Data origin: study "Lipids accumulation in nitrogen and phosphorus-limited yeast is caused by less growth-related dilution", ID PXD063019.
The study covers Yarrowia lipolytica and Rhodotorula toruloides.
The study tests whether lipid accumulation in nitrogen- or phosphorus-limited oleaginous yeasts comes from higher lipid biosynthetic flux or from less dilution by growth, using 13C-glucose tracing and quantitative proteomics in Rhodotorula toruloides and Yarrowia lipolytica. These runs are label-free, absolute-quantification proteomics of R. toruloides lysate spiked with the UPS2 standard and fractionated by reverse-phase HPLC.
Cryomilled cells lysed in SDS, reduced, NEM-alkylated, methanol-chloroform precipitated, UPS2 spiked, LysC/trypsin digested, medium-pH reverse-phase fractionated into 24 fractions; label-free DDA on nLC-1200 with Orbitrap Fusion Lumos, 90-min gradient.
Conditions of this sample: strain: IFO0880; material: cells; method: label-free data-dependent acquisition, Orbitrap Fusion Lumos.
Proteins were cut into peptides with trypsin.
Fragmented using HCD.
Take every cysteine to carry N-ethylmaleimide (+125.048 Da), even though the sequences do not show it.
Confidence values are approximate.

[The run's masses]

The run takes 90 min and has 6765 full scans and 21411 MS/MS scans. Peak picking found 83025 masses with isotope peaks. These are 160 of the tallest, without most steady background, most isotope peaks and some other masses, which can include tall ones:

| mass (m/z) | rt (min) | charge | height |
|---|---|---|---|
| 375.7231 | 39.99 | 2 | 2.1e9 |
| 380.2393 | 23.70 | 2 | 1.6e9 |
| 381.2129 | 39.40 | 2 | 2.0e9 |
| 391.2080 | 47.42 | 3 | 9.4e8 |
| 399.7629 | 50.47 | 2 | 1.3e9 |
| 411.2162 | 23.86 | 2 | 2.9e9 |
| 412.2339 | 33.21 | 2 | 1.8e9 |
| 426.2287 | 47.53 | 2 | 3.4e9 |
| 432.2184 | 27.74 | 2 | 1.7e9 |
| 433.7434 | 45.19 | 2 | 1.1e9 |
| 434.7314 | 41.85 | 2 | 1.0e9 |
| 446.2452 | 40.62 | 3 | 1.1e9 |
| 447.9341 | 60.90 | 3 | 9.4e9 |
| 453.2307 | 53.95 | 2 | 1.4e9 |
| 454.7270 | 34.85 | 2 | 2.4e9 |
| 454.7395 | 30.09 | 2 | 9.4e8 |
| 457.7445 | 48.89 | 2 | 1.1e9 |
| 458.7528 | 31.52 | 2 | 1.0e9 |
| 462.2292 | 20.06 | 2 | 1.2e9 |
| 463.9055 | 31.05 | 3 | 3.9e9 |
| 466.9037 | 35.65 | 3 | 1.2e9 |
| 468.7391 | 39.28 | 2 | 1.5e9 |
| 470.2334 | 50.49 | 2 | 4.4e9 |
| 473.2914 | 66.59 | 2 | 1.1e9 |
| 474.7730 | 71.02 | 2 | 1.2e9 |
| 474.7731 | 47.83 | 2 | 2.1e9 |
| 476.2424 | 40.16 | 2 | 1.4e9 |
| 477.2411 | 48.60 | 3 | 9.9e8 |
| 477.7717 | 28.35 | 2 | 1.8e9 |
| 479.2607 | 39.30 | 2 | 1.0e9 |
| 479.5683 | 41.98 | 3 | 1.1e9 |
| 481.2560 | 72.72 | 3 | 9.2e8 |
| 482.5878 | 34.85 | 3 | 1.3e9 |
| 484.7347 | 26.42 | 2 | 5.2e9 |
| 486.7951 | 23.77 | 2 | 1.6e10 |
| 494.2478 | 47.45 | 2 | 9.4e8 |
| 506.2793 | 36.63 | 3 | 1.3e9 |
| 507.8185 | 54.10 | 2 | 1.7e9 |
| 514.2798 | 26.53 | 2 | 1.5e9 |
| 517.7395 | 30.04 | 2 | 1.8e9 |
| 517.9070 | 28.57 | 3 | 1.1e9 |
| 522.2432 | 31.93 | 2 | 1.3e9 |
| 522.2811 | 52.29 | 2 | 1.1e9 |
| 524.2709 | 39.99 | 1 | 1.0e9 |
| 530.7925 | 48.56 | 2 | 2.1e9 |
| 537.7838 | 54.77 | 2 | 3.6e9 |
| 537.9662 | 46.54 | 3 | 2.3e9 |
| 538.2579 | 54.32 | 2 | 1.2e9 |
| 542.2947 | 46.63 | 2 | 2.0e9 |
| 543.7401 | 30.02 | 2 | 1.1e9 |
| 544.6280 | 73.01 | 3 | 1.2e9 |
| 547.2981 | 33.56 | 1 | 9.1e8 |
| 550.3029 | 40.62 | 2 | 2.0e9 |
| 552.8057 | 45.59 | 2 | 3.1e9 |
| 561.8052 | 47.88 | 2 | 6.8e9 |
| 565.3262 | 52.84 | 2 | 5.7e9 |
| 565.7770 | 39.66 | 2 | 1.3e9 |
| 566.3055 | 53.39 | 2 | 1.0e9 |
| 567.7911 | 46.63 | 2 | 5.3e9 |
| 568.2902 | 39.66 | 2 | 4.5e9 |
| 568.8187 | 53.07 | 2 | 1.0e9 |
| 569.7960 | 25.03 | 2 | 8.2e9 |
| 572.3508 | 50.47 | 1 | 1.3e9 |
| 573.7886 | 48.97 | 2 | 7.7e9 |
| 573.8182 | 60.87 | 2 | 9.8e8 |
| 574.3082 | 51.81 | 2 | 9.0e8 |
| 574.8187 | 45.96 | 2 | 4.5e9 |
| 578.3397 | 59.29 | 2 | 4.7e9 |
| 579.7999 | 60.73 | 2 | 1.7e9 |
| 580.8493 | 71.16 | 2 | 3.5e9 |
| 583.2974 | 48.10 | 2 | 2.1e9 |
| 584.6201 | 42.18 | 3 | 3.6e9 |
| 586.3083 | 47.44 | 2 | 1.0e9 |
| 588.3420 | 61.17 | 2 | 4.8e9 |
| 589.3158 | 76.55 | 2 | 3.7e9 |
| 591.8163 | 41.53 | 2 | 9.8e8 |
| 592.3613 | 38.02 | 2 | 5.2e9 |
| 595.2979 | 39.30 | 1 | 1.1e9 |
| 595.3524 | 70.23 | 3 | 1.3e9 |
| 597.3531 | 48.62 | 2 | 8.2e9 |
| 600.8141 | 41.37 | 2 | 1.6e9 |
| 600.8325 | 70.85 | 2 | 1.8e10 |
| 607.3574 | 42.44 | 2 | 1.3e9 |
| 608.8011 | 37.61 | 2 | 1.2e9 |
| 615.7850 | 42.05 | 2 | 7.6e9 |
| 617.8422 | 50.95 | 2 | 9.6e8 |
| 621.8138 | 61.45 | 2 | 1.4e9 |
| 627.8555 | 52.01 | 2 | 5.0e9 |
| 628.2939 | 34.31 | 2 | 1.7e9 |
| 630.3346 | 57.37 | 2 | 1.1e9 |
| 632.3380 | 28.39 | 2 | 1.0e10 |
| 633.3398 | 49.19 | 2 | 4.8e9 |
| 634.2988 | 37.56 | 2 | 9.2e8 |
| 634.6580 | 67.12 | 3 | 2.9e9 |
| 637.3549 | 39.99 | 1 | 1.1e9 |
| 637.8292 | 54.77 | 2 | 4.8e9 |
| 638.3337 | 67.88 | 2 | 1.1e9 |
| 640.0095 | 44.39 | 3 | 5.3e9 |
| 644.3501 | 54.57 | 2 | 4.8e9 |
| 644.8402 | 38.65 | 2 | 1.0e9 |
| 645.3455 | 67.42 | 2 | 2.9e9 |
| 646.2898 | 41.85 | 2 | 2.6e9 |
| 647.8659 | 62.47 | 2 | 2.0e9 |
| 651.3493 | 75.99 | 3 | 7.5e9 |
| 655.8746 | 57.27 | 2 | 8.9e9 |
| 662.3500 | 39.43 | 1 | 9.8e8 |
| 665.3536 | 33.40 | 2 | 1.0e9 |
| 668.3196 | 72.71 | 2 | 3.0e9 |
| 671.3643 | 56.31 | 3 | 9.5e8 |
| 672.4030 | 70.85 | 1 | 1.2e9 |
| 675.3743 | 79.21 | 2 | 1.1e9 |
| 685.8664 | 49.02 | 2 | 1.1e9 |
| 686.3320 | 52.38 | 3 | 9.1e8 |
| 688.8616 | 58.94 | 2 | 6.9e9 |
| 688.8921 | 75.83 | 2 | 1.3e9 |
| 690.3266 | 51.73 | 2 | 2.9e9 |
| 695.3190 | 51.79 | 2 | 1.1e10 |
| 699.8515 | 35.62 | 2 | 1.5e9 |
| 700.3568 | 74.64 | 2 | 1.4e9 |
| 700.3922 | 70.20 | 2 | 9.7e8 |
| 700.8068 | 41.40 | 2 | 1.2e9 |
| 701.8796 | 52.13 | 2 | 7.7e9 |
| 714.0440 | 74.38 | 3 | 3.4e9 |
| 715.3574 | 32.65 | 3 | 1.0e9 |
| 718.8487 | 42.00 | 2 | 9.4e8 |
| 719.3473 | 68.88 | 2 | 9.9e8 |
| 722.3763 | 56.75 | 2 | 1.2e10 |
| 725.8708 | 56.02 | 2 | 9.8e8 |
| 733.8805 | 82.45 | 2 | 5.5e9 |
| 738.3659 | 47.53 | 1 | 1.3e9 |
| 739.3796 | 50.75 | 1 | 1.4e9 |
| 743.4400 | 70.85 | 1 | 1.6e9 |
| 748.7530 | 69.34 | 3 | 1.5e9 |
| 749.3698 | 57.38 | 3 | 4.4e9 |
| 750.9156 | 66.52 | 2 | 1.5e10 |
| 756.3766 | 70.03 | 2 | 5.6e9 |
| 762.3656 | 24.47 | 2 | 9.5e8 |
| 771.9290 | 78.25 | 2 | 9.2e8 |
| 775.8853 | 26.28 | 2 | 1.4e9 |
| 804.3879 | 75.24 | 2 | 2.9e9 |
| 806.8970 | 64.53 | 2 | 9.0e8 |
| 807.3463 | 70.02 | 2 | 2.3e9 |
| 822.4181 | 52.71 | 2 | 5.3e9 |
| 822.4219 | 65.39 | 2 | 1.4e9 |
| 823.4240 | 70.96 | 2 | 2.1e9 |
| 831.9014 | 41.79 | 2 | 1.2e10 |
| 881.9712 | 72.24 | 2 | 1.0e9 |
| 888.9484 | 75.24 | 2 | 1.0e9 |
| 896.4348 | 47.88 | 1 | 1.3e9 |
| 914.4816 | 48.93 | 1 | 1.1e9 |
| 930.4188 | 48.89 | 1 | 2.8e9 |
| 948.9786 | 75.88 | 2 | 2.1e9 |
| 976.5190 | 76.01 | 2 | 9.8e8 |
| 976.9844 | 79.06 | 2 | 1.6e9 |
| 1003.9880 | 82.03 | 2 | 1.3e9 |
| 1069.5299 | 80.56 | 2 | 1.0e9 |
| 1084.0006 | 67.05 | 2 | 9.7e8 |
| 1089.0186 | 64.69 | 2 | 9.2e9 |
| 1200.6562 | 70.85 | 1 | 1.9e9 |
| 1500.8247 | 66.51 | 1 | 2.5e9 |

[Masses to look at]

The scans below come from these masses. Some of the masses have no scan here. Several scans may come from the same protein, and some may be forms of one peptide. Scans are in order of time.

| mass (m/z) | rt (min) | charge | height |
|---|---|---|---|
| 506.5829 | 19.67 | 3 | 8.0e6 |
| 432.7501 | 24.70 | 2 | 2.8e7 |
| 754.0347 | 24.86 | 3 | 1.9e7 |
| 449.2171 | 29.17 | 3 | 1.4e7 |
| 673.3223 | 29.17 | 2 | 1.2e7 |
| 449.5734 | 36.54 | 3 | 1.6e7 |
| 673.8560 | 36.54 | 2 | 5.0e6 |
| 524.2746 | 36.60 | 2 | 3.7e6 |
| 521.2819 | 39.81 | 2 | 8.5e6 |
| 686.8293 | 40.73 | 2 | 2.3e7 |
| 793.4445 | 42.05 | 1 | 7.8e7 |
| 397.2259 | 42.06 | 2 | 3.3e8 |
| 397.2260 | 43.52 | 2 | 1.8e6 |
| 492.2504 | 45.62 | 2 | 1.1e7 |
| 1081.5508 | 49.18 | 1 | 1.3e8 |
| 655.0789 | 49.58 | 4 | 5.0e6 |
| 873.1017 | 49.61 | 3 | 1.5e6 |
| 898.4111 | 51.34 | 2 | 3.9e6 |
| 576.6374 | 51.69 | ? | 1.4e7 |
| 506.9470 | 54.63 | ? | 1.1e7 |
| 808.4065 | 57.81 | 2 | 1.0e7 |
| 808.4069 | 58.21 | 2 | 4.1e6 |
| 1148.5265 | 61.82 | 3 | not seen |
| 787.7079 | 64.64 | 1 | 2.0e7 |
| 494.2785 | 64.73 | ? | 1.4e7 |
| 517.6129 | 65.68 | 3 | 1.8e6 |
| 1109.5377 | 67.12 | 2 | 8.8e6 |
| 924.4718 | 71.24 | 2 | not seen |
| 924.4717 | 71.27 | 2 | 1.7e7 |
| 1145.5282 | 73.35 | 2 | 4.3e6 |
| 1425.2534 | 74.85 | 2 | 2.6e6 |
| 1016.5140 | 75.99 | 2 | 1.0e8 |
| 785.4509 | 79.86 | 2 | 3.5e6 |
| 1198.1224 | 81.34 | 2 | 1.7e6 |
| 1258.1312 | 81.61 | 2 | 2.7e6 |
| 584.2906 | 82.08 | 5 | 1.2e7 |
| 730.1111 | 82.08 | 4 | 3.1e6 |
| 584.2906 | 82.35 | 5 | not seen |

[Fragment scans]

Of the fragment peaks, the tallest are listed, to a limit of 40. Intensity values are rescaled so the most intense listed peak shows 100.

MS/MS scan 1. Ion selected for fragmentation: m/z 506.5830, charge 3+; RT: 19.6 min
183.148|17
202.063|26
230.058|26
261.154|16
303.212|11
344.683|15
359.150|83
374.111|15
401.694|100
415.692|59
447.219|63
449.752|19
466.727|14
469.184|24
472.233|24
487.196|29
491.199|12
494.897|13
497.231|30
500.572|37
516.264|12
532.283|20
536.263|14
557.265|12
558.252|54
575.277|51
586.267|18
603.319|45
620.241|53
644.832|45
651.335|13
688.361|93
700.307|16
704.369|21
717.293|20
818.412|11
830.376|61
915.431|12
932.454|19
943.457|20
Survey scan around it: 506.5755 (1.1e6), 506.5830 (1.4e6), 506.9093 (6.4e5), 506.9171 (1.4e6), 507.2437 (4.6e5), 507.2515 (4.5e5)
Top hit: SEHHEPIIQGEGGK, probability 50%; SEHHEPILQGEGGK, probability 50%
Leucine and isoleucine cannot be told apart here.
Source protein: RHTO0S01e15500g1_1 (RHTO0S_01e15500g, A0A061AN42)
Assignments for the leading candidate:
261.154: y3
344.683: y7²⁺
359.150: b6²⁺
415.692: b7²⁺
447.219: y5
449.752: y9²⁺
472.233: b8²⁺
491.199: b4
536.263: b9²⁺
557.265: y6-H2O
558.252: y6-NH3
575.277: y6
620.241: b5
651.335: y12²⁺
688.361: y7
717.293: b6
830.376: b7
943.457: b8

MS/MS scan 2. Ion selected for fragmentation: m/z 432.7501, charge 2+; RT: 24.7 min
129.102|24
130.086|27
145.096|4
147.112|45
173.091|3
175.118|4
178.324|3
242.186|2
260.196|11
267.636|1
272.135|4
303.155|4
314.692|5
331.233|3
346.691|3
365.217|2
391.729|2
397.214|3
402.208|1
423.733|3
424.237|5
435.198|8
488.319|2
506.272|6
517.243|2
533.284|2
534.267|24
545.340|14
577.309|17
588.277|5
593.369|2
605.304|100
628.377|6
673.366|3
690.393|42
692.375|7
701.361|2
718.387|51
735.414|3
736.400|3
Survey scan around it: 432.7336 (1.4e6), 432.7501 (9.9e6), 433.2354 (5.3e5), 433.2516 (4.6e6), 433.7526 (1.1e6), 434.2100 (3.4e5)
Top hit: RDYVAIK, probability 95%
Source protein: Ammonium-dependent carbamoyl phosphate synthetase (RHTO0S_01e12508g, A0A061AEN9)
Assignments:
129.102: y1-H2O
130.086: y1-NH3
147.112: y1
242.186: y2-H2O
260.196: y2
267.636: b4²⁺
272.135: b2
303.155: b5²⁺
331.233: y3
424.237: prec-NH3²⁺
435.198: b3
506.272: a4
517.243: b4-NH3
534.267: b4
577.309: a5
588.277: b5-NH3
593.369: y5
605.304: b5
690.393: a6
701.361: b6-NH3
718.387: b6

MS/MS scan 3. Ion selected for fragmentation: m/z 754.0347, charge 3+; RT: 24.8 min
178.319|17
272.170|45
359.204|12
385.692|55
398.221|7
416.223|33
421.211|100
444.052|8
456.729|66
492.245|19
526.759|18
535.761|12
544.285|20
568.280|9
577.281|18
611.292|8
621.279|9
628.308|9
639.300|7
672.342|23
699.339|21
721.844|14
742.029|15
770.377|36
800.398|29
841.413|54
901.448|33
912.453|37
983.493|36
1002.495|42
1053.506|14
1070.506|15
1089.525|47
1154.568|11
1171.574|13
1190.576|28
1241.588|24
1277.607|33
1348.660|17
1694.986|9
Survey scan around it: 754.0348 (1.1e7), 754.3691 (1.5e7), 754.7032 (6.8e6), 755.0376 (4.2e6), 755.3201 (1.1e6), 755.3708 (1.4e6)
Top hit: EREAAAAAAAASTSTTQQQGSPR, probability 98%
Source protein: FGENESH: predicted gene_9.344 protein (FGENESH: predicted gene_9.344, A0A0K3CKB7)
Assignments:
272.170: y2
359.204: y3
385.692: b8²⁺
416.223: y4
421.211: b9²⁺
456.729: b10²⁺
492.245: b11²⁺
526.759: b12-H2O²⁺
535.761: b12²⁺
544.285: y5
577.281: b13-H2O²⁺
628.308: b6
639.300: y12²⁺
672.342: y6
699.339: b7
721.844: b16-H2O²⁺
770.377: b8
800.398: y7
841.413: b9
901.448: y8
912.453: b10
983.493: b11
1002.495: y9
1053.506: b12-NH3
1070.506: b12
1089.525: y10
1171.574: b13
1190.576: y11
1241.588: b14-NH3
1277.607: y12
1348.660: y13

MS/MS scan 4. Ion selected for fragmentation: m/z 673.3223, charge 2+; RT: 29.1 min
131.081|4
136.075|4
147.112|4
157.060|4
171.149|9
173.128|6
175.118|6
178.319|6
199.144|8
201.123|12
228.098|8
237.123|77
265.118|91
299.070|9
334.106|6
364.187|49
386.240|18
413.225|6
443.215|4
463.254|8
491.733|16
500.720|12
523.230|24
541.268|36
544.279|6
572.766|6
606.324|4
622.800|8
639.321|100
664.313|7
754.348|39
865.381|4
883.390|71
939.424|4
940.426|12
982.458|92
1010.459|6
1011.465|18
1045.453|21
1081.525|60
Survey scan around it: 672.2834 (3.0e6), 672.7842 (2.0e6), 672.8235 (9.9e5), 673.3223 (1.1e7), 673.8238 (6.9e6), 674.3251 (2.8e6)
Top hit: TYVVEDPETHR, probability 99%
Source protein: Glycylpeptide N-tetradecanoyltransferase (AAT19DRAFT_15158, A0A2T0A6E8)
Assignments:
136.075: immonium Y
171.149: int VV-CO
175.118: y1
199.144: int VV
237.123: a2
265.118: b2
364.187: b3
413.225: y3
443.215: int VVED
463.254: b4
491.733: y8²⁺
541.268: y9²⁺
622.800: y10²⁺
639.321: y5
664.313: prec-H2O²⁺
754.348: y6
865.381: y7-H2O
883.390: y7
982.458: y8
1081.525: y9

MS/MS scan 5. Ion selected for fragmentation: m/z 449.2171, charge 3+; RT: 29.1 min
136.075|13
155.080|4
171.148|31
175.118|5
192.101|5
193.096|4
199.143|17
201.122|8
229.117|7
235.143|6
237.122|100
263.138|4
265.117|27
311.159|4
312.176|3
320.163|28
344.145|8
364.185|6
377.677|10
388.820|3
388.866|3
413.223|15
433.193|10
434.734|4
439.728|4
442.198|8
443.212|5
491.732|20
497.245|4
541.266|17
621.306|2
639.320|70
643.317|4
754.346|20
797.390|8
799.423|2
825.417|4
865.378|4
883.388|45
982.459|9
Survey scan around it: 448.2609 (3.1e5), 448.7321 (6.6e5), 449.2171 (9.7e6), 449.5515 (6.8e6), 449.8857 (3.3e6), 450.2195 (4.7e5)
Same neutral mass as scan 4, at another charge and at about the same time. The peaks in common include that scan's y1, y3, y5, y6, y7, y8, y8²⁺ and y9²⁺.
Top hit: TYVVEDPETHR, probability 99%
Source protein: Glycylpeptide N-tetradecanoyltransferase (AAT19DRAFT_15158, A0A2T0A6E8)
Assignments:
136.075: immonium Y
171.148: int VV-CO
175.118: y1
199.143: int VV
201.122: int VE-CO
229.117: int VE
235.143: int YV-CO
237.122: a2
263.138: int YV
265.117: b2
311.159: y5-H2O²⁺
312.176: y2
320.163: y5²⁺
344.145: int VED
364.185: b3
377.677: y6²⁺
413.223: y3
433.193: y7-H2O²⁺
442.198: y7²⁺
443.212: prec-H2O³⁺
491.732: y8²⁺
541.266: y9²⁺
621.306: y5-H2O
639.320: y5
754.346: y6
865.378: y7-H2O
883.388: y7
982.459: y8

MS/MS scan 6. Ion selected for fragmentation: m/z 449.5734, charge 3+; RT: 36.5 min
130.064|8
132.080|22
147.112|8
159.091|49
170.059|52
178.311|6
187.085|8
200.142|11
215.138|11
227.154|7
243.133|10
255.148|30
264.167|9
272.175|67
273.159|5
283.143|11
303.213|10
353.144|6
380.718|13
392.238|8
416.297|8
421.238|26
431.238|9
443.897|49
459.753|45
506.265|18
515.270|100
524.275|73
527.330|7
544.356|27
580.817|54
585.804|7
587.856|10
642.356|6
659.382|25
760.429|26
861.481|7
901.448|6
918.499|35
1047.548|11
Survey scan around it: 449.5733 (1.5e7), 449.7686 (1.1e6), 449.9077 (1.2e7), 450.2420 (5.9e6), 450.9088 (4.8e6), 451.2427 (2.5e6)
Top hit: WIEGTTDQLRK, probability 99%
Source protein: Nucleoporin NSP1 (FGENESH: predicted gene_1.148, A0A0K3C6M9)
Assignments:
147.112: y1
159.091: immonium W
200.142: y3-NH3²⁺
215.138: int IE-CO
243.133: int IE
264.167: y4-NH3²⁺
272.175: a2
303.213: y2
380.718: y6²⁺
416.297: y3
431.238: y7²⁺
443.897: prec-NH3³⁺
459.753: y8²⁺
515.270: y9-H2O²⁺
524.275: y9²⁺
527.330: y4-NH3
544.356: y4
580.817: y10²⁺
642.356: y5-NH3
659.382: y5
760.429: y6
861.481: y7
918.499: y8
1047.548: y9

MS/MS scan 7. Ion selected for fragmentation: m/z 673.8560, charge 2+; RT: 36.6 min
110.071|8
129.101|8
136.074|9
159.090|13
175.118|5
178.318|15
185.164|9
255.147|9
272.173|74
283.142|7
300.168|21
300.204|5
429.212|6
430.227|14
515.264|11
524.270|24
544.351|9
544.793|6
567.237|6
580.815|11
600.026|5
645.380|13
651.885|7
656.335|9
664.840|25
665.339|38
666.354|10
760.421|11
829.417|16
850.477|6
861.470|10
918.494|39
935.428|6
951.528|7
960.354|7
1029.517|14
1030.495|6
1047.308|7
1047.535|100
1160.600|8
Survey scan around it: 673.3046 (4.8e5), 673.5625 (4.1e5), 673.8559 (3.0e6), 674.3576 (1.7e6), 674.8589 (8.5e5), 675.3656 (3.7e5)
The same neutral mass as scan 6, at another charge and at about the same time. Recurring here: that scan's y4, y6, y7, y8, y9, y9²⁺ and y10²⁺.
Top hit: WIEGTTDQLRK, probability 99%
Source protein: Nucleoporin NSP1 (FGENESH: predicted gene_1.148, A0A0K3C6M9)
Assignments:
129.101: y1-H2O
159.090: immonium W
272.173: a2
300.168: b2
429.212: b3
515.264: y9-H2O²⁺
524.270: y9²⁺
544.351: y4
580.815: y10²⁺
664.840: prec-H2O²⁺
665.339: prec-NH3²⁺
760.421: y6
861.470: y7
918.494: y8
1029.517: y9-H2O
1030.495: y9-NH3
1047.535: y9
1160.600: y10

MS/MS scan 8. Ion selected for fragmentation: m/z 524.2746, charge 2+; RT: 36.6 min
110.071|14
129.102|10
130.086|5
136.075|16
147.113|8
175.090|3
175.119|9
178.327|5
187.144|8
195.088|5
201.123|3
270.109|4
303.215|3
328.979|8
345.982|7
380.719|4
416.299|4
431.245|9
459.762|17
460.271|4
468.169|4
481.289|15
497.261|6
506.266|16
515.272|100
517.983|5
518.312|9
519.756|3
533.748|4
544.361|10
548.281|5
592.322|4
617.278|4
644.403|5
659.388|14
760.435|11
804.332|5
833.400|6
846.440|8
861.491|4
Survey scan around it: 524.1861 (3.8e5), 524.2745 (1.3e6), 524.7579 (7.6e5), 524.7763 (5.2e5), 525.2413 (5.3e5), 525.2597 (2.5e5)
Against scan 7, this peptide measures about 299.16 Da lighter. Recurring here: that scan's y4 and y6. Moved by the same mass, divided by the ion's charge: that scan's y10²⁺ to 431.245 (y7²⁺ here).
Top hit: EGTTDQLRK, probability 99%
Source protein: Nucleoporin NSP1 (FGENESH: predicted gene_1.148, A0A0K3C6M9)
Assignments:
129.102: y1-H2O
130.086: y1-NH3
147.113: y1
270.109: b3-H2O
303.215: y2
380.719: y6²⁺
416.299: y3
431.245: y7²⁺
459.762: y8²⁺
515.272: prec-H2O²⁺
544.361: y4
659.388: y5
760.435: y6
861.491: y7

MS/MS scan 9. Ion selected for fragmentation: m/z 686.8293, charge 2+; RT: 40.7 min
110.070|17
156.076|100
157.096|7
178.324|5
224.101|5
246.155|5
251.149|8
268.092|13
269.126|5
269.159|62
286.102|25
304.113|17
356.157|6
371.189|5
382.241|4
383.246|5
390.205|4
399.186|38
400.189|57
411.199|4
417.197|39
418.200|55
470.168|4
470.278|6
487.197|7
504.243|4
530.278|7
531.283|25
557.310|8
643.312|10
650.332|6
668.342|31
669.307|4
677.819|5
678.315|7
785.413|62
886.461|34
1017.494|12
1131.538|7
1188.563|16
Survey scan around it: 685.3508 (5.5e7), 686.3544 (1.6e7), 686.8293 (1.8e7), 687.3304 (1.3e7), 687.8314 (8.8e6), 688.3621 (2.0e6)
Top hit: SPGNMTPALEEAR, probability 99%
Source protein: START domain-containing protein (AAT19DRAFT_12206, A0A2T0AFL1)
Assignments:
157.096: a2
224.101: b3-H2O
246.155: y2
269.126: int PGN
356.157: b4
470.168: b5-NH3
487.197: b5
504.243: y4
643.312: y12²⁺
677.819: prec-H2O²⁺
678.315: prec-NH3²⁺
785.413: y7
886.461: y8
1017.494: y9
1131.538: y10
1188.563: y11

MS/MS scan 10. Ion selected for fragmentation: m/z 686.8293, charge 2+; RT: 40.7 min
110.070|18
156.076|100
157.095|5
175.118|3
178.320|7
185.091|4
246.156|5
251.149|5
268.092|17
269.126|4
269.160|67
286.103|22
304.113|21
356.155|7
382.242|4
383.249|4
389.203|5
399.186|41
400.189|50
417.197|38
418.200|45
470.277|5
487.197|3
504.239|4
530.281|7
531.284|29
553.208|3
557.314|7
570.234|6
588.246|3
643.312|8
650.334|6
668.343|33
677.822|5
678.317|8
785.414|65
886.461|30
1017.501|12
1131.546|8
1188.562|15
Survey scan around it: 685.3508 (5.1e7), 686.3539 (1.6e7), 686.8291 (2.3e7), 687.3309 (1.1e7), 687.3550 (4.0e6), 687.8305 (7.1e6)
The same precursor as scan 9 and at about the same time. Recurring here: that scan's y2, y4, y7, y8, y9, y10, y11 and y12²⁺.
Top hit: SPGNMTPALEEAR, probability 99%
Source protein: START domain-containing protein (AAT19DRAFT_12206, A0A2T0AFL1)
Assignments:
157.095: a2
175.118: y1
185.091: b2
246.156: y2
269.126: int PGN
356.155: b4
487.197: b5
504.239: y4
570.234: b6-H2O
588.246: b6
643.312: y12²⁺
677.822: prec-H2O²⁺
678.317: prec-NH3²⁺
785.414: y7
886.461: y8
1017.501: y9
1131.546: y10
1188.562: y11

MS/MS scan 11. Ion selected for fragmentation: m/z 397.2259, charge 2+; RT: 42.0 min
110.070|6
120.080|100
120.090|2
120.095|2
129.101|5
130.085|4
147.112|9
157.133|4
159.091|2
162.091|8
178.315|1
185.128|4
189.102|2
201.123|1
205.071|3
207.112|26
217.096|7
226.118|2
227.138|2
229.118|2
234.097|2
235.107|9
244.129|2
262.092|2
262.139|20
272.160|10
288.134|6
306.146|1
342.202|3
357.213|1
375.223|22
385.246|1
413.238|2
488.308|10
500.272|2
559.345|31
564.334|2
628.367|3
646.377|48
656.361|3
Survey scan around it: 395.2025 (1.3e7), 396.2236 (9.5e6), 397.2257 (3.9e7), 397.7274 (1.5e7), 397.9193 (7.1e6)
Top hit: FSAILDK, probability 99%
Source protein: Ammonium-dependent carbamoyl phosphate synthetase (RHTO0S_01e12508g, A0A061AEN9)
Assignments:
120.080: immonium F
129.101: y1-H2O
130.085: y1-NH3
147.112: y1
157.133: int AI-CO
185.128: int AI
201.123: int LD-CO
207.112: a2
217.096: b2-H2O
229.118: int LD
235.107: b2
244.129: y2-H2O
262.139: y2
272.160: int SAI
288.134: b3-H2O
306.146: b3
342.202: int ILD
357.213: y3-H2O
375.223: y3
385.246: int SAIL
413.238: int AILD
488.308: y4
559.345: y5
628.367: y6-H2O
646.377: y6

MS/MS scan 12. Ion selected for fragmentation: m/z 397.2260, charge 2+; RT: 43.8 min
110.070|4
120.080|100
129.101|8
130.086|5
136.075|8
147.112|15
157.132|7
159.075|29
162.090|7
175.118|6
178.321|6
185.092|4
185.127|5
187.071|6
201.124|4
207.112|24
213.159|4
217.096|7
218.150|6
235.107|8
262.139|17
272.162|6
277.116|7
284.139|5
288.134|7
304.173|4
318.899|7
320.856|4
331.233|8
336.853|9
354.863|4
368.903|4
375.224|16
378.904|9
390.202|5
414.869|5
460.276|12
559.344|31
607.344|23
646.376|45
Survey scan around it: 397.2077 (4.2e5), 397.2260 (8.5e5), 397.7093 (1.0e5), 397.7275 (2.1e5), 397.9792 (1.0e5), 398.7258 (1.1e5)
The same precursor as scan 11, but 2 min later. Recurring here: scan 11's b2, y1, y2, y3, y5 and y6.
Top hit: FSAILDK, probability 95%
Source protein: Ammonium-dependent carbamoyl phosphate synthetase (RHTO0S_01e12508g, A0A061AEN9)
Assignments:
120.080: immonium F
129.101: y1-H2O
130.086: y1-NH3
147.112: y1
157.132: int AI-CO
159.075: int SA
185.127: int AI
207.112: a2
217.096: b2-H2O
235.107: b2
262.139: y2
272.162: int SAI
288.134: b3-H2O
375.224: y3
559.344: y5
646.376: y6

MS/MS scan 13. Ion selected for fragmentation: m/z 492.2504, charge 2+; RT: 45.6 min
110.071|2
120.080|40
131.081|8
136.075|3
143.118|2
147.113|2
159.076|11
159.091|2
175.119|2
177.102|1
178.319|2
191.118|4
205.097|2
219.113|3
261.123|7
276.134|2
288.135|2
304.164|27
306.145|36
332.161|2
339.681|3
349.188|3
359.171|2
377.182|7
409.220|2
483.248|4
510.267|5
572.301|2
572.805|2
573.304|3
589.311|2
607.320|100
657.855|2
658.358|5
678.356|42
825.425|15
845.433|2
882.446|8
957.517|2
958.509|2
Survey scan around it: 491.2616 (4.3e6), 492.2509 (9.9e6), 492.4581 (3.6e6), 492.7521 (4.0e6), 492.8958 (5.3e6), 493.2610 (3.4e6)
Top hit: TGFAPTSFR, probability 99%
Source protein: DNA-directed RNA polymerase subunit beta (FGENESH: predicted gene_2.542, A0A0K3CA30)
Assignments:
120.080: immonium F
131.081: a2
159.076: b2
175.119: y1
177.102: int GF-CO
191.118: int FA-CO
205.097: int GF
219.113: int FA
276.134: int GFA
288.135: b3-H2O
304.164: y5²⁺
306.145: b3
339.681: y6²⁺
349.188: a4
359.171: b4-H2O
377.182: b4
409.220: y3
483.248: prec-H2O²⁺
510.267: y4
589.311: y5-H2O
607.320: y5
678.356: y6
825.425: y7
882.446: y8

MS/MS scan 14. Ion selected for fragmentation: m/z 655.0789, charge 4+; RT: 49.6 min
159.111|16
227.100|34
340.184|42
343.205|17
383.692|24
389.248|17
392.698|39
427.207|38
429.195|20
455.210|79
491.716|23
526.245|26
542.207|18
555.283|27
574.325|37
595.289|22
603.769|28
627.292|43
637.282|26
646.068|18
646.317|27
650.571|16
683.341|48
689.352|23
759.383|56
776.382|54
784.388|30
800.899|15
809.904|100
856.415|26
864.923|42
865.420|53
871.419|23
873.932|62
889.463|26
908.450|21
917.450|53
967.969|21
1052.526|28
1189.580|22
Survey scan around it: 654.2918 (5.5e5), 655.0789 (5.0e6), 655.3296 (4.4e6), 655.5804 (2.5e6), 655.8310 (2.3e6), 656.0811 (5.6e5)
Top hit: SVRPDQTSQTNTLHYLSN(+0.98)GGATLR, probability 99%
Source protein: DNA-directed RNA polymerase subunit beta (FGENESH: predicted gene_2.542, A0A0K3CA30)
Assignments:
159.111: a2
343.205: b3
383.692: b7-H2O²⁺
389.248: y3
392.698: b7²⁺
427.207: b8-H2O²⁺
555.283: b5
574.325: y6
650.571: prec-H2O⁴⁺
683.341: b6
689.352: y7
759.383: y14²⁺
776.382: y8
784.388: b7
800.899: y15-H2O²⁺
809.904: y15²⁺
865.420: y16-NH3²⁺
871.419: b8
873.932: y16²⁺
889.463: y9
908.450: y17-H2O²⁺
917.450: y17²⁺
967.969: y18²⁺
1052.526: y10
1189.580: y11

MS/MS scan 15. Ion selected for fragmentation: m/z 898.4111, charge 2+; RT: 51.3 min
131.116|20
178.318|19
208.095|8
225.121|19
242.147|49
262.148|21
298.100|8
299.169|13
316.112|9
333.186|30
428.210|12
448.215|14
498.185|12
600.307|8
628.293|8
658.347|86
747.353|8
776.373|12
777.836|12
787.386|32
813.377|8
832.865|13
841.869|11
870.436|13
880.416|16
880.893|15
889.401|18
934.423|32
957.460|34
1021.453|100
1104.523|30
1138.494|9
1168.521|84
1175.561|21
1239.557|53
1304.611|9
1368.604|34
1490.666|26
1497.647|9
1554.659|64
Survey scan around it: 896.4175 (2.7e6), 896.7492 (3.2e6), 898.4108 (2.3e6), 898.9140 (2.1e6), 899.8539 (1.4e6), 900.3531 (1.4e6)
Top hit: LQGEEAFSM(+15.99)EPLDASR, probability 99%
Source protein: RHTO0S01e15500g1_1 (RHTO0S_01e15500g, A0A061AN42)
Assignments:
225.121: b2-NH3
242.147: b2
262.148: y2
298.100: int GEE-H2O
299.169: b3
316.112: int GEE
333.186: y3
428.210: b4
448.215: y4
628.293: b6
658.347: y6
777.836: y14²⁺
787.386: y7
832.865: y15-H2O²⁺
841.869: y15²⁺
889.401: prec-H2O²⁺
934.423: y8
957.460: y9-CH4SO
1021.453: y9
1104.523: y10-CH4SO
1168.521: y10
1175.561: y11-CH4SO
1239.557: y11
1304.611: y12-CH4SO
1368.604: y12
1490.666: y14-CH4SO
1497.647: y13
1554.659: y14

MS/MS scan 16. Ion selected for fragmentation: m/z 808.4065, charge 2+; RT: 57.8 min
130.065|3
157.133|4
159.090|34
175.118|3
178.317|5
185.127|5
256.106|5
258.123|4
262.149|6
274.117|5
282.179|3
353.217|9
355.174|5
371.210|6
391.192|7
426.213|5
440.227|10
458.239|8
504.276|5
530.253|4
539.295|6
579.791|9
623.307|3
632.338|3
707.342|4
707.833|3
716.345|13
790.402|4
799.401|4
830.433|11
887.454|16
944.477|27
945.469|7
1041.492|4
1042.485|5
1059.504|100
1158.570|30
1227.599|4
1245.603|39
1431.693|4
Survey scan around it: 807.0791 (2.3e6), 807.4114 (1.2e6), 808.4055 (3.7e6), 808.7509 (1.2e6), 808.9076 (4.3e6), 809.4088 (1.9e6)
Top hit: IAWSVN(+0.98)GGPTQIESR, probability 98%
Source protein: DNA-directed RNA polymerase subunit beta (FGENESH: predicted gene_2.542, A0A0K3CA30)
Assignments:
157.133: a2
159.090: immonium W
175.118: y1
185.127: b2
256.106: int WS-H2O
258.123: int AW
262.149: y2
274.117: int WS
371.210: b3
391.192: y3
440.227: b4-H2O
458.239: b4
504.276: y4
530.253: y10²⁺
539.295: b5-H2O
579.791: y11²⁺
623.307: y12²⁺
632.338: y5
707.342: y13-H2O²⁺
707.833: y13-NH3²⁺
716.345: y13²⁺
799.401: prec-H2O²⁺
830.433: y7
887.454: y8
944.477: y9
1041.492: y10-H2O
1042.485: y10-NH3
1059.504: y10
1158.570: y11
1227.599: y12-H2O
1245.603: y12
1431.693: y13

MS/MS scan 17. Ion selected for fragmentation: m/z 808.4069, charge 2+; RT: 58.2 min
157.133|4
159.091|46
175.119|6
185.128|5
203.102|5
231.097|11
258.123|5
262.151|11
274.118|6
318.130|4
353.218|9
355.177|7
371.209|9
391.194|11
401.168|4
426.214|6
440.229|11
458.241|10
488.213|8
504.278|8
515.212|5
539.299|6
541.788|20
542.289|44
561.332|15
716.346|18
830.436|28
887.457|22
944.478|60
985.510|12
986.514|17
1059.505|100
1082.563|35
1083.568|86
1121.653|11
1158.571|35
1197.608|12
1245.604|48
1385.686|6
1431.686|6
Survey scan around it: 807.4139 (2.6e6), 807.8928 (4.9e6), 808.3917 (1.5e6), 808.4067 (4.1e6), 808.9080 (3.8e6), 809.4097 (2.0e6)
Same precursor as scan 16 and at about the same time. Recurring here: scan 16's y7, y8, y9, y10, y11, y12, y13 and y13²⁺.
Top hit: IAWSVN(+0.98)GGPTQIESR, probability 99%
Source protein: DNA-directed RNA polymerase subunit beta (FGENESH: predicted gene_2.542, A0A0K3CA30)
Assignments:
157.133: a2
159.091: immonium W
175.119: y1
185.128: b2
258.123: int AW
262.151: y2
274.118: int WS
371.209: b3
391.194: y3
440.229: b4-H2O
458.241: b4
488.213: int WSVN(+0.98)
504.278: y4
539.299: b5-H2O
716.346: y13²⁺
830.436: y7
887.457: y8
944.478: y9
1059.505: y10
1158.571: y11
1245.604: y12
1431.686: y13

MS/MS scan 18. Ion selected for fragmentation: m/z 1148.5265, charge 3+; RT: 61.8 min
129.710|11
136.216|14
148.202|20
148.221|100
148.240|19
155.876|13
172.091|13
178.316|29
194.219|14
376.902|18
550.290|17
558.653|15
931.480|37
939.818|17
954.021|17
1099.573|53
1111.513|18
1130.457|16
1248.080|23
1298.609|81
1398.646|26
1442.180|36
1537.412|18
Top hit: TSDEGASSITSDAGSIVDHDAEGAAPAPGESSVSIR, probability 60%
Source protein: START domain-containing protein (AAT19DRAFT_12206, A0A2T0AFL1), if the peptide is right
Assignments:
550.290: y11²⁺
931.480: y9
1099.573: y11
1248.080: y26²⁺
1298.609: y27²⁺
1442.180: y30²⁺

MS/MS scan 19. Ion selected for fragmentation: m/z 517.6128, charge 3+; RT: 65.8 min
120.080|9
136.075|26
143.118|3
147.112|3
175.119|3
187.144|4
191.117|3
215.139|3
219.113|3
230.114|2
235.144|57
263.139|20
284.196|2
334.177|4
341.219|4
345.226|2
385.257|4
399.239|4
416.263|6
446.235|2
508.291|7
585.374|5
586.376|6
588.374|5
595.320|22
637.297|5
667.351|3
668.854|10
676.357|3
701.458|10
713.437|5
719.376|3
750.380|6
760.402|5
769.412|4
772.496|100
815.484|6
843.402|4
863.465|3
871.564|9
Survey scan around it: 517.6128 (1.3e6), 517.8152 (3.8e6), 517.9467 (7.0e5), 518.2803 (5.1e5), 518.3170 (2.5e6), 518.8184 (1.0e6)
Top hit: ITFPTDYPFKPPK, probability 99%
Source protein: E2 ubiquitin-conjugating enzyme (Rt10032_c03g1517, A0A511KAW0)
Assignments:
120.080: immonium F
136.075: immonium Y
147.112: y1
187.144: a2
215.139: b2
341.219: y3
446.235: y11³⁺
595.320: y10²⁺
668.854: y11²⁺
713.437: y6
719.376: y12²⁺

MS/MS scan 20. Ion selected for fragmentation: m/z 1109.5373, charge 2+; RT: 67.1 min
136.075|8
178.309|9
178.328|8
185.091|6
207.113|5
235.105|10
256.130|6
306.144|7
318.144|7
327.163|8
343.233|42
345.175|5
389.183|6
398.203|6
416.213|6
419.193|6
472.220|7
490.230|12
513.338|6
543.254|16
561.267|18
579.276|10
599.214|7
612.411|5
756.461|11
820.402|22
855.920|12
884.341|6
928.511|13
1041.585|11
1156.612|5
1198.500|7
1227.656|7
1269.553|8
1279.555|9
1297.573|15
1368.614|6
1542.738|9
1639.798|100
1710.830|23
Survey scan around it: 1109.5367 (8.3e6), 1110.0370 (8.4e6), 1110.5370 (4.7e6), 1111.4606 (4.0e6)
Top hit: YATTAAPSCADLGDGSVAVPVK, probability 99%
Source protein: Glycylpeptide N-tetradecanoyltransferase (AAT19DRAFT_15158, A0A2T0A6E8)
Assignments:
136.075: immonium Y
185.091: int PS
207.113: a2
235.105: b2
256.130: int APS
318.144: b3-H2O
327.163: int AAPS
343.233: y3
345.175: int ATTA
419.193: b4-H2O
490.230: b5-H2O
513.338: y5
561.267: b6-H2O
579.276: b6
599.214: int PSCAD
612.411: y6
756.461: y8
820.402: y16²⁺
855.920: y17²⁺
928.511: y10
1041.585: y11
1156.612: y12
1227.656: y13
1542.738: y15
1639.798: y16
1710.830: y17

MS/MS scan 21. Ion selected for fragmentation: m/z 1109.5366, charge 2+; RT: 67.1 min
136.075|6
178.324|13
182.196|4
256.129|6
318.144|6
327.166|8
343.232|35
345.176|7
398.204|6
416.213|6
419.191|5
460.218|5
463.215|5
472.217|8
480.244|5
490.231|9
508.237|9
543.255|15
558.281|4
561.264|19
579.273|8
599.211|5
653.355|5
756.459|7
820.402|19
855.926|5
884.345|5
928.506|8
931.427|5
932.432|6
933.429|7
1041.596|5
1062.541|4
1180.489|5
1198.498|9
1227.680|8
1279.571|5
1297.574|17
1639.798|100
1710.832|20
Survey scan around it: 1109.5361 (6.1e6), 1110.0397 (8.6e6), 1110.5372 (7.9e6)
Same precursor as scan 20 and at about the same time. Recurring here: scan 20's y3, y8, y10, y11, y16, y16²⁺, y17 and y17²⁺.
Top hit: YATTAAPSCADLGDGSVAVPVK, probability 90%
Source protein: Glycylpeptide N-tetradecanoyltransferase (AAT19DRAFT_15158, A0A2T0A6E8)
Assignments:
136.075: immonium Y
256.129: int APS
318.144: b3-H2O
327.166: int AAPS
343.232: y3
345.176: int ATTA
419.191: b4-H2O
480.244: a5
490.231: b5-H2O
508.237: b5
561.264: b6-H2O
579.273: b6
599.211: int PSCAD
756.459: y8
820.402: y16²⁺
855.926: y17²⁺
928.506: y10
1041.596: y11
1639.798: y16
1710.832: y17

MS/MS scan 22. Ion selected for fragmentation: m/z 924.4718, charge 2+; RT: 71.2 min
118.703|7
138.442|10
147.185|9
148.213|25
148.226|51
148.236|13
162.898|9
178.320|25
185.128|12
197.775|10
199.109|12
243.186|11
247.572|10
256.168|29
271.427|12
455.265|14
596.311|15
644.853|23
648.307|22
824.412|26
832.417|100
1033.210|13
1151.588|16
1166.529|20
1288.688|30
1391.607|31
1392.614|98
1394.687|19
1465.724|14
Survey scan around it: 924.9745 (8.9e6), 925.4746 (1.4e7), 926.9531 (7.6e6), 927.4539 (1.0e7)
Top hit: IAPTANEDLVDISSQFK, probability 90%
Source protein: Ammonium-dependent carbamoyl phosphate synthetase (RHTO0S_01e12508g, A0A061AEN9)
Assignments:
185.128: b2
596.311: y5
824.412: y7
832.417: y15²⁺
1151.588: y10
1394.687: y12
1465.724: y13

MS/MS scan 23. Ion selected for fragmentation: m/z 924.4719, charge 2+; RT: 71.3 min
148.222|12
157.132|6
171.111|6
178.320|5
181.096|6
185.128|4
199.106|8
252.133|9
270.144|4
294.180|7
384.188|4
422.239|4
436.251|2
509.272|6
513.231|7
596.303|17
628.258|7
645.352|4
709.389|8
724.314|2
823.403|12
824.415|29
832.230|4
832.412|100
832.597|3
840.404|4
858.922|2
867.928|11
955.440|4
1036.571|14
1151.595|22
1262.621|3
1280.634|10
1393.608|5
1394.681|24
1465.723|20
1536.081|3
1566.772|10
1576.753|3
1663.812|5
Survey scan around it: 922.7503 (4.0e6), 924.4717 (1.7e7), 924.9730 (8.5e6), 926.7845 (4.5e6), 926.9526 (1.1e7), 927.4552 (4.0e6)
Same precursor as scan 22 and at about the same time. The peaks in common include scan 22's b2, y5, y7, y10, y12, y13 and y15²⁺.
Top hit: IAPTANEDLVDISSQFK, probability 99%
Source protein: Ammonium-dependent carbamoyl phosphate synthetase (RHTO0S_01e12508g, A0A061AEN9)
Assignments:
157.132: a2
171.111: int PT-CO
181.096: int PT-H2O
185.128: b2
199.106: int PT
252.133: int APT-H2O
270.144: int APT
294.180: y2
384.188: int PTAN
422.239: y3
436.251: b5-H2O
509.272: y4
513.231: int PTANE
596.303: y5
628.258: int PTANED
709.389: y6
823.403: y15-H2O²⁺
824.415: y7
832.412: y15²⁺
858.922: y16-H2O²⁺
867.928: y16²⁺
1036.571: y9
1151.595: y10
1262.621: y11-H2O
1280.634: y11
1394.681: y12
1465.723: y13
1566.772: y14
1663.812: y15

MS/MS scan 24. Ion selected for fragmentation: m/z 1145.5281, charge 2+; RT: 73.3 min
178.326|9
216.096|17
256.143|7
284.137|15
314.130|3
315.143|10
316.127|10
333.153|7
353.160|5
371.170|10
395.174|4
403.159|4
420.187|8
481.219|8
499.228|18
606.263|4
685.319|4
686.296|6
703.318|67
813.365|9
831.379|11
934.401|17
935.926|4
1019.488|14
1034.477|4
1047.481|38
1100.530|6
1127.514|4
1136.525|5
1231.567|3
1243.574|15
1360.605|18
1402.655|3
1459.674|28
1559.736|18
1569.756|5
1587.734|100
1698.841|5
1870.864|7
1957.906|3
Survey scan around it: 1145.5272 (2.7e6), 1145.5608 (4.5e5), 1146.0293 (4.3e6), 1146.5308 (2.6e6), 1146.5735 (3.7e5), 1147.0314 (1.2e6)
Top hit: ANNYEEGRIPSEVQPWSQW, probability 99%
Source protein: Ammonium-dependent carbamoyl phosphate synthetase (RHTO0S_01e12508g, A0A061AEN9)
Assignments:
216.096: int SQ
256.143: int PW-CO
284.137: int PW
315.143: y2-H2O
316.127: y2-NH3
333.153: y2
353.160: int PWS-H2O
371.170: int PWS
403.159: y3-NH3
420.187: y3
499.228: int QPWS
606.263: y4
685.319: y5-H2O
686.296: y5-NH3
703.318: y5
813.365: y6-H2O
831.379: y6
934.401: b8
935.926: b16²⁺
1019.488: a9
1034.477: b18-H2O²⁺
1047.481: b9
1127.514: b10-NH3
1136.525: prec-H2O²⁺
1231.567: b11
1243.574: y10
1360.605: b12
1459.674: b13
1559.736: a14
1569.756: y13
1587.734: b14
1698.841: y14
1870.864: b16
1957.906: b17

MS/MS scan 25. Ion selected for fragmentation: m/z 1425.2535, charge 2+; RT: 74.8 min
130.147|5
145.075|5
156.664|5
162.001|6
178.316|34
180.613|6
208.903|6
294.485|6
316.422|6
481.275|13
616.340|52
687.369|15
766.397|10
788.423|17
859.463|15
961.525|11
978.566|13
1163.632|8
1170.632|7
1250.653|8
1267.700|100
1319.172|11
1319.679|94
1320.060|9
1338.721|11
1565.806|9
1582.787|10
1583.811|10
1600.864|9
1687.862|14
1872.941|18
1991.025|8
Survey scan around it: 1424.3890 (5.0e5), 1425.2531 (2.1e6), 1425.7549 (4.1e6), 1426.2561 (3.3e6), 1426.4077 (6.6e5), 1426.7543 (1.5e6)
Top hit: VLPNGLVDAVNASSSSAPPLTATAPSGVTR, probability 90%
Source protein: Copper-fist domain-containing protein (AAT19DRAFT_14231, A0A2T0AB52)
Assignments:
481.275: b5
616.340: y6
687.369: y7
788.423: y8
859.463: y9
961.525: b10-NH3
978.566: b10
1163.632: b12
1170.632: y12
1250.653: b13
1267.700: y13
1319.172: y28²⁺
1319.679: b14-H2O
1338.721: y14
1565.806: b17-NH3
1582.787: b17
1872.941: b20-NH3
1991.025: b21

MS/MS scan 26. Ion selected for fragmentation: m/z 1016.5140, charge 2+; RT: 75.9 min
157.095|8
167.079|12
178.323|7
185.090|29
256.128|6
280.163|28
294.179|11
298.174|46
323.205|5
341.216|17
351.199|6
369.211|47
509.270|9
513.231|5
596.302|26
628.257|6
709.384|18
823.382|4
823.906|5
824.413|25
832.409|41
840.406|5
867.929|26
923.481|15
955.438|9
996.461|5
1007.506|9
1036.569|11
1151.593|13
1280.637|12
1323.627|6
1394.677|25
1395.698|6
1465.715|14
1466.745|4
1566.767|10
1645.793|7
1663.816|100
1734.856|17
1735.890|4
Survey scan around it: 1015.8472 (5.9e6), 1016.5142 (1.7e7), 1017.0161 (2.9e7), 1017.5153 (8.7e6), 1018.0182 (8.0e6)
Relative to scan 23, the neutral mass is about 184.08 Da heavier. Recurring here: that scan's y10, y11, y12, y13, y14, y15, y15²⁺ and y16²⁺. Moved by the same mass: scan 23's b2 to 369.211 (b4 here).
Top hit: PSIAPTANEDLVDISSQFK, probability 99%
Source protein: Ammonium-dependent carbamoyl phosphate synthetase (RHTO0S_01e12508g, A0A061AEN9)
Assignments:
157.095: a2
167.079: b2-H2O
185.090: b2
280.163: b3-H2O
294.179: y2
298.174: b3
341.216: a4
351.199: b4-H2O
369.211: b4
509.270: y4
513.231: int PTANE
596.302: y5
628.257: int PTANED
709.384: y6
823.906: y15-NH3²⁺
824.413: y7
832.409: y15²⁺
867.929: y16²⁺
923.481: y8
996.461: b10
1007.506: prec-H2O²⁺
1036.569: y9
1151.593: y10
1280.637: y11
1323.627: b13
1394.677: y12
1465.715: y13
1566.767: y14
1645.793: y15-H2O
1663.816: y15
1734.856: y16

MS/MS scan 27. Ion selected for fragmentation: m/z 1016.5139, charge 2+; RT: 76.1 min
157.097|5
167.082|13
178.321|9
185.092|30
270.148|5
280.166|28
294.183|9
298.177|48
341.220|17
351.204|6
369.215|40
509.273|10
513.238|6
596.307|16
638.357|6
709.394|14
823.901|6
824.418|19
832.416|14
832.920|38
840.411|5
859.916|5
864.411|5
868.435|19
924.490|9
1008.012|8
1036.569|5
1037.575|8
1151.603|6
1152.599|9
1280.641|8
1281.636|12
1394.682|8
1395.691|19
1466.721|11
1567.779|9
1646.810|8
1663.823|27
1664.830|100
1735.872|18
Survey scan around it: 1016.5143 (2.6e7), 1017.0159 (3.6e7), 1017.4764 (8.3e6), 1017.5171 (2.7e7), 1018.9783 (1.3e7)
The same precursor as scan 26 and at about the same time. Recurring here: scan 26's y6, y7, y9, y10, y11, y12, y15 and y15²⁺.
Top hit: PSIAPTANEDLVDISSQFK, probability 99%
Source protein: Ammonium-dependent carbamoyl phosphate synthetase (RHTO0S_01e12508g, A0A061AEN9)
Assignments:
157.097: a2
167.082: b2-H2O
185.092: b2
270.148: int APT
280.166: b3-H2O
294.183: y2
298.177: b3
341.220: a4
351.204: b4-H2O
369.215: b4
509.273: y4
596.307: y5
638.357: b7
709.394: y6
823.901: y15-NH3²⁺
824.418: y7
832.416: y15²⁺
864.411: b9-NH3
924.490: y17²⁺
1008.012: prec-NH3²⁺
1036.569: y9
1151.603: y10
1280.641: y11
1394.682: y12
1646.810: y15-NH3
1663.823: y15

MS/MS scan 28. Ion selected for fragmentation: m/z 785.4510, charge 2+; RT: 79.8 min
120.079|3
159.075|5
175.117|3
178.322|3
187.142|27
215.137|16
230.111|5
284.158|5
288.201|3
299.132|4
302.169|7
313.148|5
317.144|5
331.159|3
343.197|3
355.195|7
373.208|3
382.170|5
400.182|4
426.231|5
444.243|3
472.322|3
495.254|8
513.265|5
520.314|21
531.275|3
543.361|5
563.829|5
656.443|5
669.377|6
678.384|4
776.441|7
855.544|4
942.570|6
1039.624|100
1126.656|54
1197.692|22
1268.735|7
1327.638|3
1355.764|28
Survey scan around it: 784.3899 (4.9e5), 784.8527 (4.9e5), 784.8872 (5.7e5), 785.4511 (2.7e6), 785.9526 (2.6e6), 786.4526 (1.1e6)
Top hit: TISAASPSAQIAALLR, probability 99%
Source protein: START domain-containing protein (AAT19DRAFT_12206, A0A2T0AFL1)
Assignments:
159.075: int SA
175.117: y1
187.142: a2
215.137: b2
230.111: int SAA
284.158: b3-H2O
288.201: y2
302.169: b3
317.144: int SAAS
343.197: int ISAA
355.195: b4-H2O
373.208: b4
426.231: b5-H2O
444.243: b5
472.322: y4
513.265: b6-H2O
520.314: y10²⁺
531.275: b6
543.361: y5
563.829: y11²⁺
656.443: y6
669.377: y14-H2O²⁺
678.384: y14²⁺
776.441: prec-H2O²⁺
855.544: y8
942.570: y9
1039.624: y10
1126.656: y11
1197.692: y12
1268.735: y13
1355.764: y14

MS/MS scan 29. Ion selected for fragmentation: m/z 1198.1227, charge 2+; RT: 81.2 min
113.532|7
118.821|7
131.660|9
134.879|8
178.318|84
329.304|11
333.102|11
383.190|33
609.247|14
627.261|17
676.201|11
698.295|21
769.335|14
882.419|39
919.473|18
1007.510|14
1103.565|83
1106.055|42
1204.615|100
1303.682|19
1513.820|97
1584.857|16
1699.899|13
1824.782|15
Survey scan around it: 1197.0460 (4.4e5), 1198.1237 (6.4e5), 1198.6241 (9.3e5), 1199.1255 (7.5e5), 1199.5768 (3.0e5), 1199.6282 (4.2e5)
Top hit: ALPAVDEDAPLVTPSPQSFDVVK, probability 90%
Source protein: Translation initiation factor eIF2B subunit alpha (FGENESH: predicted gene_7.448, A0A0K3CHT7)
Assignments:
383.190: int PAVD
627.261: int PAVDED
882.419: b9
919.473: y8
1103.565: y10
1106.055: y21²⁺
1204.615: y11
1303.682: y12
1513.820: y14
1584.857: y15
1699.899: y16

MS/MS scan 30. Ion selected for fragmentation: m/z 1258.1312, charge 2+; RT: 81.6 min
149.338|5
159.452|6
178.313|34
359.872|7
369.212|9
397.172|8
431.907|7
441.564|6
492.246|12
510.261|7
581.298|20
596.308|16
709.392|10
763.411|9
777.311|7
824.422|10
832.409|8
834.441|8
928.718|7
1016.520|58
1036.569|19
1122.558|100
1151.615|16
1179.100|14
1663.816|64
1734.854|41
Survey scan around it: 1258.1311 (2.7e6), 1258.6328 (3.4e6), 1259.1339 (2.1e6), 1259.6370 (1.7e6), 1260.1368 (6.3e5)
Compared with scan 26, this peptide measures about 483.23 Da heavier. The peaks in common include scan 26's y5, y6, y7, y9, y10, y15, y15²⁺ and y16.
Top hit: ASIPDPSIAPTANEDLVDISSQFK, probability 99%
Source protein: Ammonium-dependent carbamoyl phosphate synthetase (RHTO0S_01e12508g, A0A061AEN9)
Assignments:
369.212: b4
397.172: int PDPS
492.246: y4-NH3
581.298: b6
596.308: y5
709.392: y6
763.411: b8-H2O
824.422: y7
832.409: y15²⁺
834.441: b9-H2O
1016.520: y19²⁺
1036.569: y9
1122.558: y21²⁺
1151.615: y10
1179.100: y22²⁺
1663.816: y15
1734.854: y16

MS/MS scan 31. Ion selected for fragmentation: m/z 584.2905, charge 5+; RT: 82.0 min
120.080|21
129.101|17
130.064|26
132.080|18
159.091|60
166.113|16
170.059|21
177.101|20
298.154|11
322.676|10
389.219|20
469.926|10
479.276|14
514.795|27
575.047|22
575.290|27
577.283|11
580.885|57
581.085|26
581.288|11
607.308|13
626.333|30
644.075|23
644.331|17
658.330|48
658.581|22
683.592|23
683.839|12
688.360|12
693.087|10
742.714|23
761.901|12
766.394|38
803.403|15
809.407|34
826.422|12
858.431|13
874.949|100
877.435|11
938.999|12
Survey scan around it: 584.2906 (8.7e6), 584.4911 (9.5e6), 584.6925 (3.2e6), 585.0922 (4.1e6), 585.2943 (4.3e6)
Top hit: WTGFEAYWKPEDLEHALTVPTDRR, probability 99%
Source protein: Ammonium-dependent carbamoyl phosphate synthetase (RHTO0S_01e12508g, A0A061AEN9)
Assignments:
120.080: immonium F
159.091: immonium W
166.113: y2²⁺
322.676: y5²⁺
389.219: y10³⁺
469.926: y12³⁺
479.276: y8²⁺
514.795: y9²⁺
580.885: prec-NH3⁵⁺
581.085: prec-NH3⁵⁺ iso1
581.288: prec-NH3⁵⁺ iso2
626.333: y16³⁺
688.360: y17³⁺
742.714: y18³⁺
761.901: y13²⁺
766.394: y19³⁺
809.407: y20³⁺
826.422: y14²⁺
858.431: y21³⁺
874.949: y15²⁺
877.435: y22³⁺
938.999: y16²⁺

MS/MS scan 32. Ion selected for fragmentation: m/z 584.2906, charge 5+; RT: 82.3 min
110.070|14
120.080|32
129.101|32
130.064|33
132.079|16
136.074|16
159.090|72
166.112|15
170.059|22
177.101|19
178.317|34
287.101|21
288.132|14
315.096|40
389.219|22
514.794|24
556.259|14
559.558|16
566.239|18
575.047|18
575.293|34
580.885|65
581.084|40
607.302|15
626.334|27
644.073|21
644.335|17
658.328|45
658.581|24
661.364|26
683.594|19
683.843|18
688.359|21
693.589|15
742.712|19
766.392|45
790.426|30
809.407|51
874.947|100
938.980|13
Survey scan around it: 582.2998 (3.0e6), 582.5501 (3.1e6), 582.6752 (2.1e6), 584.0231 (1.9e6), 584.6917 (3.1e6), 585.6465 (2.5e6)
Same precursor as scan 31 and at about the same time. The peaks in common include that scan's y10³⁺, y15²⁺, y16²⁺, y16³⁺, y17³⁺, y18³⁺, y19³⁺ and y20³⁺.
Top hit: WTGFEAYWKPEDLEHALTVPTDRR, probability 90%
Source protein: Ammonium-dependent carbamoyl phosphate synthetase (RHTO0S_01e12508g, A0A061AEN9)
Assignments:
110.070: immonium H
120.080: immonium F
136.074: immonium Y
159.090: immonium W
166.112: y2²⁺
288.132: b2
389.219: y10³⁺
514.794: y9²⁺
575.293: int YWKP
580.885: prec-NH3⁵⁺
581.084: prec-NH3⁵⁺ iso1
626.334: y16³⁺
688.359: y17³⁺
742.712: y18³⁺
766.392: y19³⁺
809.407: y20³⁺
874.947: y15²⁺
938.980: y16²⁺

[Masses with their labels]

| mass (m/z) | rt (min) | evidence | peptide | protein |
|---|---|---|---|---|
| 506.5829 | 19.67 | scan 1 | SEHHEPIIQGEGGK (I or L uncertain) | RHTO0S01e15500g1_1 (A0A061AN42) |
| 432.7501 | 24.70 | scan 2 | RDYVAIK | Ammonium-dependent carbamoyl phosphate synthetase (A0A061AEN9) |
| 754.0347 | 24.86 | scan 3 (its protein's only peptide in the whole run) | EREAAAAAAAASTSTTQQQGSPR | FGENESH: predicted gene_9.344 protein (A0A0K3CKB7) (rests on one peptide) |
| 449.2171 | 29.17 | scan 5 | TYVVEDPETHR | Glycylpeptide N-tetradecanoyltransferase (A0A2T0A6E8) |
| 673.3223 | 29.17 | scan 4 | TYVVEDPETHR | Glycylpeptide N-tetradecanoyltransferase (A0A2T0A6E8) |
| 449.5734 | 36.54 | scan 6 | WIEGTTDQLRK | Nucleoporin NSP1 (A0A0K3C6M9) |
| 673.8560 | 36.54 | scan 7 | WIEGTTDQLRK | Nucleoporin NSP1 (A0A0K3C6M9) |
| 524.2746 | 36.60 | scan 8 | EGTTDQLRK | Nucleoporin NSP1 (A0A0K3C6M9) |
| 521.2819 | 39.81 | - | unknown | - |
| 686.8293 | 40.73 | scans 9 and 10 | SPGNMTPALEEAR | START domain-containing protein (A0A2T0AFL1) |
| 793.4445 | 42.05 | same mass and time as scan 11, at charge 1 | FSAILDK | Ammonium-dependent carbamoyl phosphate synthetase (A0A061AEN9) |
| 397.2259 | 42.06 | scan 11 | FSAILDK | Ammonium-dependent carbamoyl phosphate synthetase (A0A061AEN9) |
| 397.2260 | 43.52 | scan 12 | FSAILDK | Ammonium-dependent carbamoyl phosphate synthetase (A0A061AEN9) |
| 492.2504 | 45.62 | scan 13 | TGFAPTSFR | DNA-directed RNA polymerase subunit beta (A0A0K3CA30) |
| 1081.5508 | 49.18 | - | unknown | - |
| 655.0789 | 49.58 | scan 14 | SVRPDQTSQTNTLHYLSN(+0.98)GGATLR | DNA-directed RNA polymerase subunit beta (A0A0K3CA30) |
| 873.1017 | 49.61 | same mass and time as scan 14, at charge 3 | SVRPDQTSQTNTLHYLSN(+0.98)GGATLR | DNA-directed RNA polymerase subunit beta (A0A0K3CA30) |
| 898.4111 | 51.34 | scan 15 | LQGEEAFSM(+15.99)EPLDASR | RHTO0S01e15500g1_1 (A0A061AN42) |
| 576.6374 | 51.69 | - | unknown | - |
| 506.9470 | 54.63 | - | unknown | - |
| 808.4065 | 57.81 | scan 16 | IAWSVN(+0.98)GGPTQIESR | DNA-directed RNA polymerase subunit beta (A0A0K3CA30) |
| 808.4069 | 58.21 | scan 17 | IAWSVN(+0.98)GGPTQIESR | DNA-directed RNA polymerase subunit beta (A0A0K3CA30) |
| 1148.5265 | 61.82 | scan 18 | TSDEGASSITSDAGSIVDHDAEGAAPAPGESSVSIR (uncertain) | START domain-containing protein (A0A2T0AFL1), if the peptide is right |
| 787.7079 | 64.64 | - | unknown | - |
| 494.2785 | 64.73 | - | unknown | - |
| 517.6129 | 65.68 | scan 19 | ITFPTDYPFKPPK | E2 ubiquitin-conjugating enzyme (A0A511KAW0) |
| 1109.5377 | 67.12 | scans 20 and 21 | YATTAAPSCADLGDGSVAVPVK | Glycylpeptide N-tetradecanoyltransferase (A0A2T0A6E8) |
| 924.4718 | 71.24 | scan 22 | IAPTANEDLVDISSQFK | Ammonium-dependent carbamoyl phosphate synthetase (A0A061AEN9) |
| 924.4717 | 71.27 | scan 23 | IAPTANEDLVDISSQFK | Ammonium-dependent carbamoyl phosphate synthetase (A0A061AEN9) |
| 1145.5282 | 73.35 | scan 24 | ANNYEEGRIPSEVQPWSQW | Ammonium-dependent carbamoyl phosphate synthetase (A0A061AEN9) |
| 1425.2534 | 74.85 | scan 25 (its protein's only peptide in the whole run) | VLPNGLVDAVNASSSSAPPLTATAPSGVTR | Copper-fist domain-containing protein (A0A2T0AB52) (rests on one peptide) |
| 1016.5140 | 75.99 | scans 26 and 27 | PSIAPTANEDLVDISSQFK | Ammonium-dependent carbamoyl phosphate synthetase (A0A061AEN9) |
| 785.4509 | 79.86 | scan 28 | TISAASPSAQIAALLR | START domain-containing protein (A0A2T0AFL1) |
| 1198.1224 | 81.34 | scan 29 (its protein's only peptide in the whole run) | ALPAVDEDAPLVTPSPQSFDVVK | Translation initiation factor eIF2B subunit alpha (A0A0K3CHT7) (rests on one peptide) |
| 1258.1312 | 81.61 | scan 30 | ASIPDPSIAPTANEDLVDISSQFK | Ammonium-dependent carbamoyl phosphate synthetase (A0A061AEN9) |
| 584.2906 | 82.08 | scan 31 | WTGFEAYWKPEDLEHALTVPTDRR | Ammonium-dependent carbamoyl phosphate synthetase (A0A061AEN9) |
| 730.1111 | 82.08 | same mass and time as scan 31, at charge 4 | WTGFEAYWKPEDLEHALTVPTDRR | Ammonium-dependent carbamoyl phosphate synthetase (A0A061AEN9) |
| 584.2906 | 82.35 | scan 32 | WTGFEAYWKPEDLEHALTVPTDRR | Ammonium-dependent carbamoyl phosphate synthetase (A0A061AEN9) |

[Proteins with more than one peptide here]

- Scans 1 and 15: 2 peptides of RHTO0S01e15500g1_1 (RHTO0S_01e15500g, A0A061AN42). These scans cover residues 33-46 and 69-84 of its 150 residues.
- Scans 2, 11, 12, 22, 23, 24, 26, 27, 30, 31 and 32: 7 peptides of Ammonium-dependent carbamoyl phosphate synthetase (RHTO0S_01e12508g, A0A061AEN9). These scans cover residues 37-60, 486-509, 759-765, 971-977 and 1157-1175 of its 1180 residues.
- Scans 4, 5, 20 and 21: 2 peptides of Glycylpeptide N-tetradecanoyltransferase (AAT19DRAFT_15158, A0A2T0A6E8). These scans cover residues 475-485 and 516-537 of its 641 residues.
- Scans 6, 7 and 8: 2 peptides of Nucleoporin NSP1 (FGENESH: predicted gene_1.148, A0A0K3C6M9). These scans cover residues 575-585 of its 641 residues.
- Scans 9, 10 and 28: 2 peptides of START domain-containing protein (AAT19DRAFT_12206, A0A2T0AFL1). These scans cover residues 580-595 and 1776-1788 of its 1937 residues. Scan 18 may belong here too.
- Scans 13, 14, 16 and 17: 3 peptides of DNA-directed RNA polymerase subunit beta (FGENESH: predicted gene_2.542, A0A0K3CA30). These scans cover residues 27-35, 160-174 and 256-279 of its 1235 residues.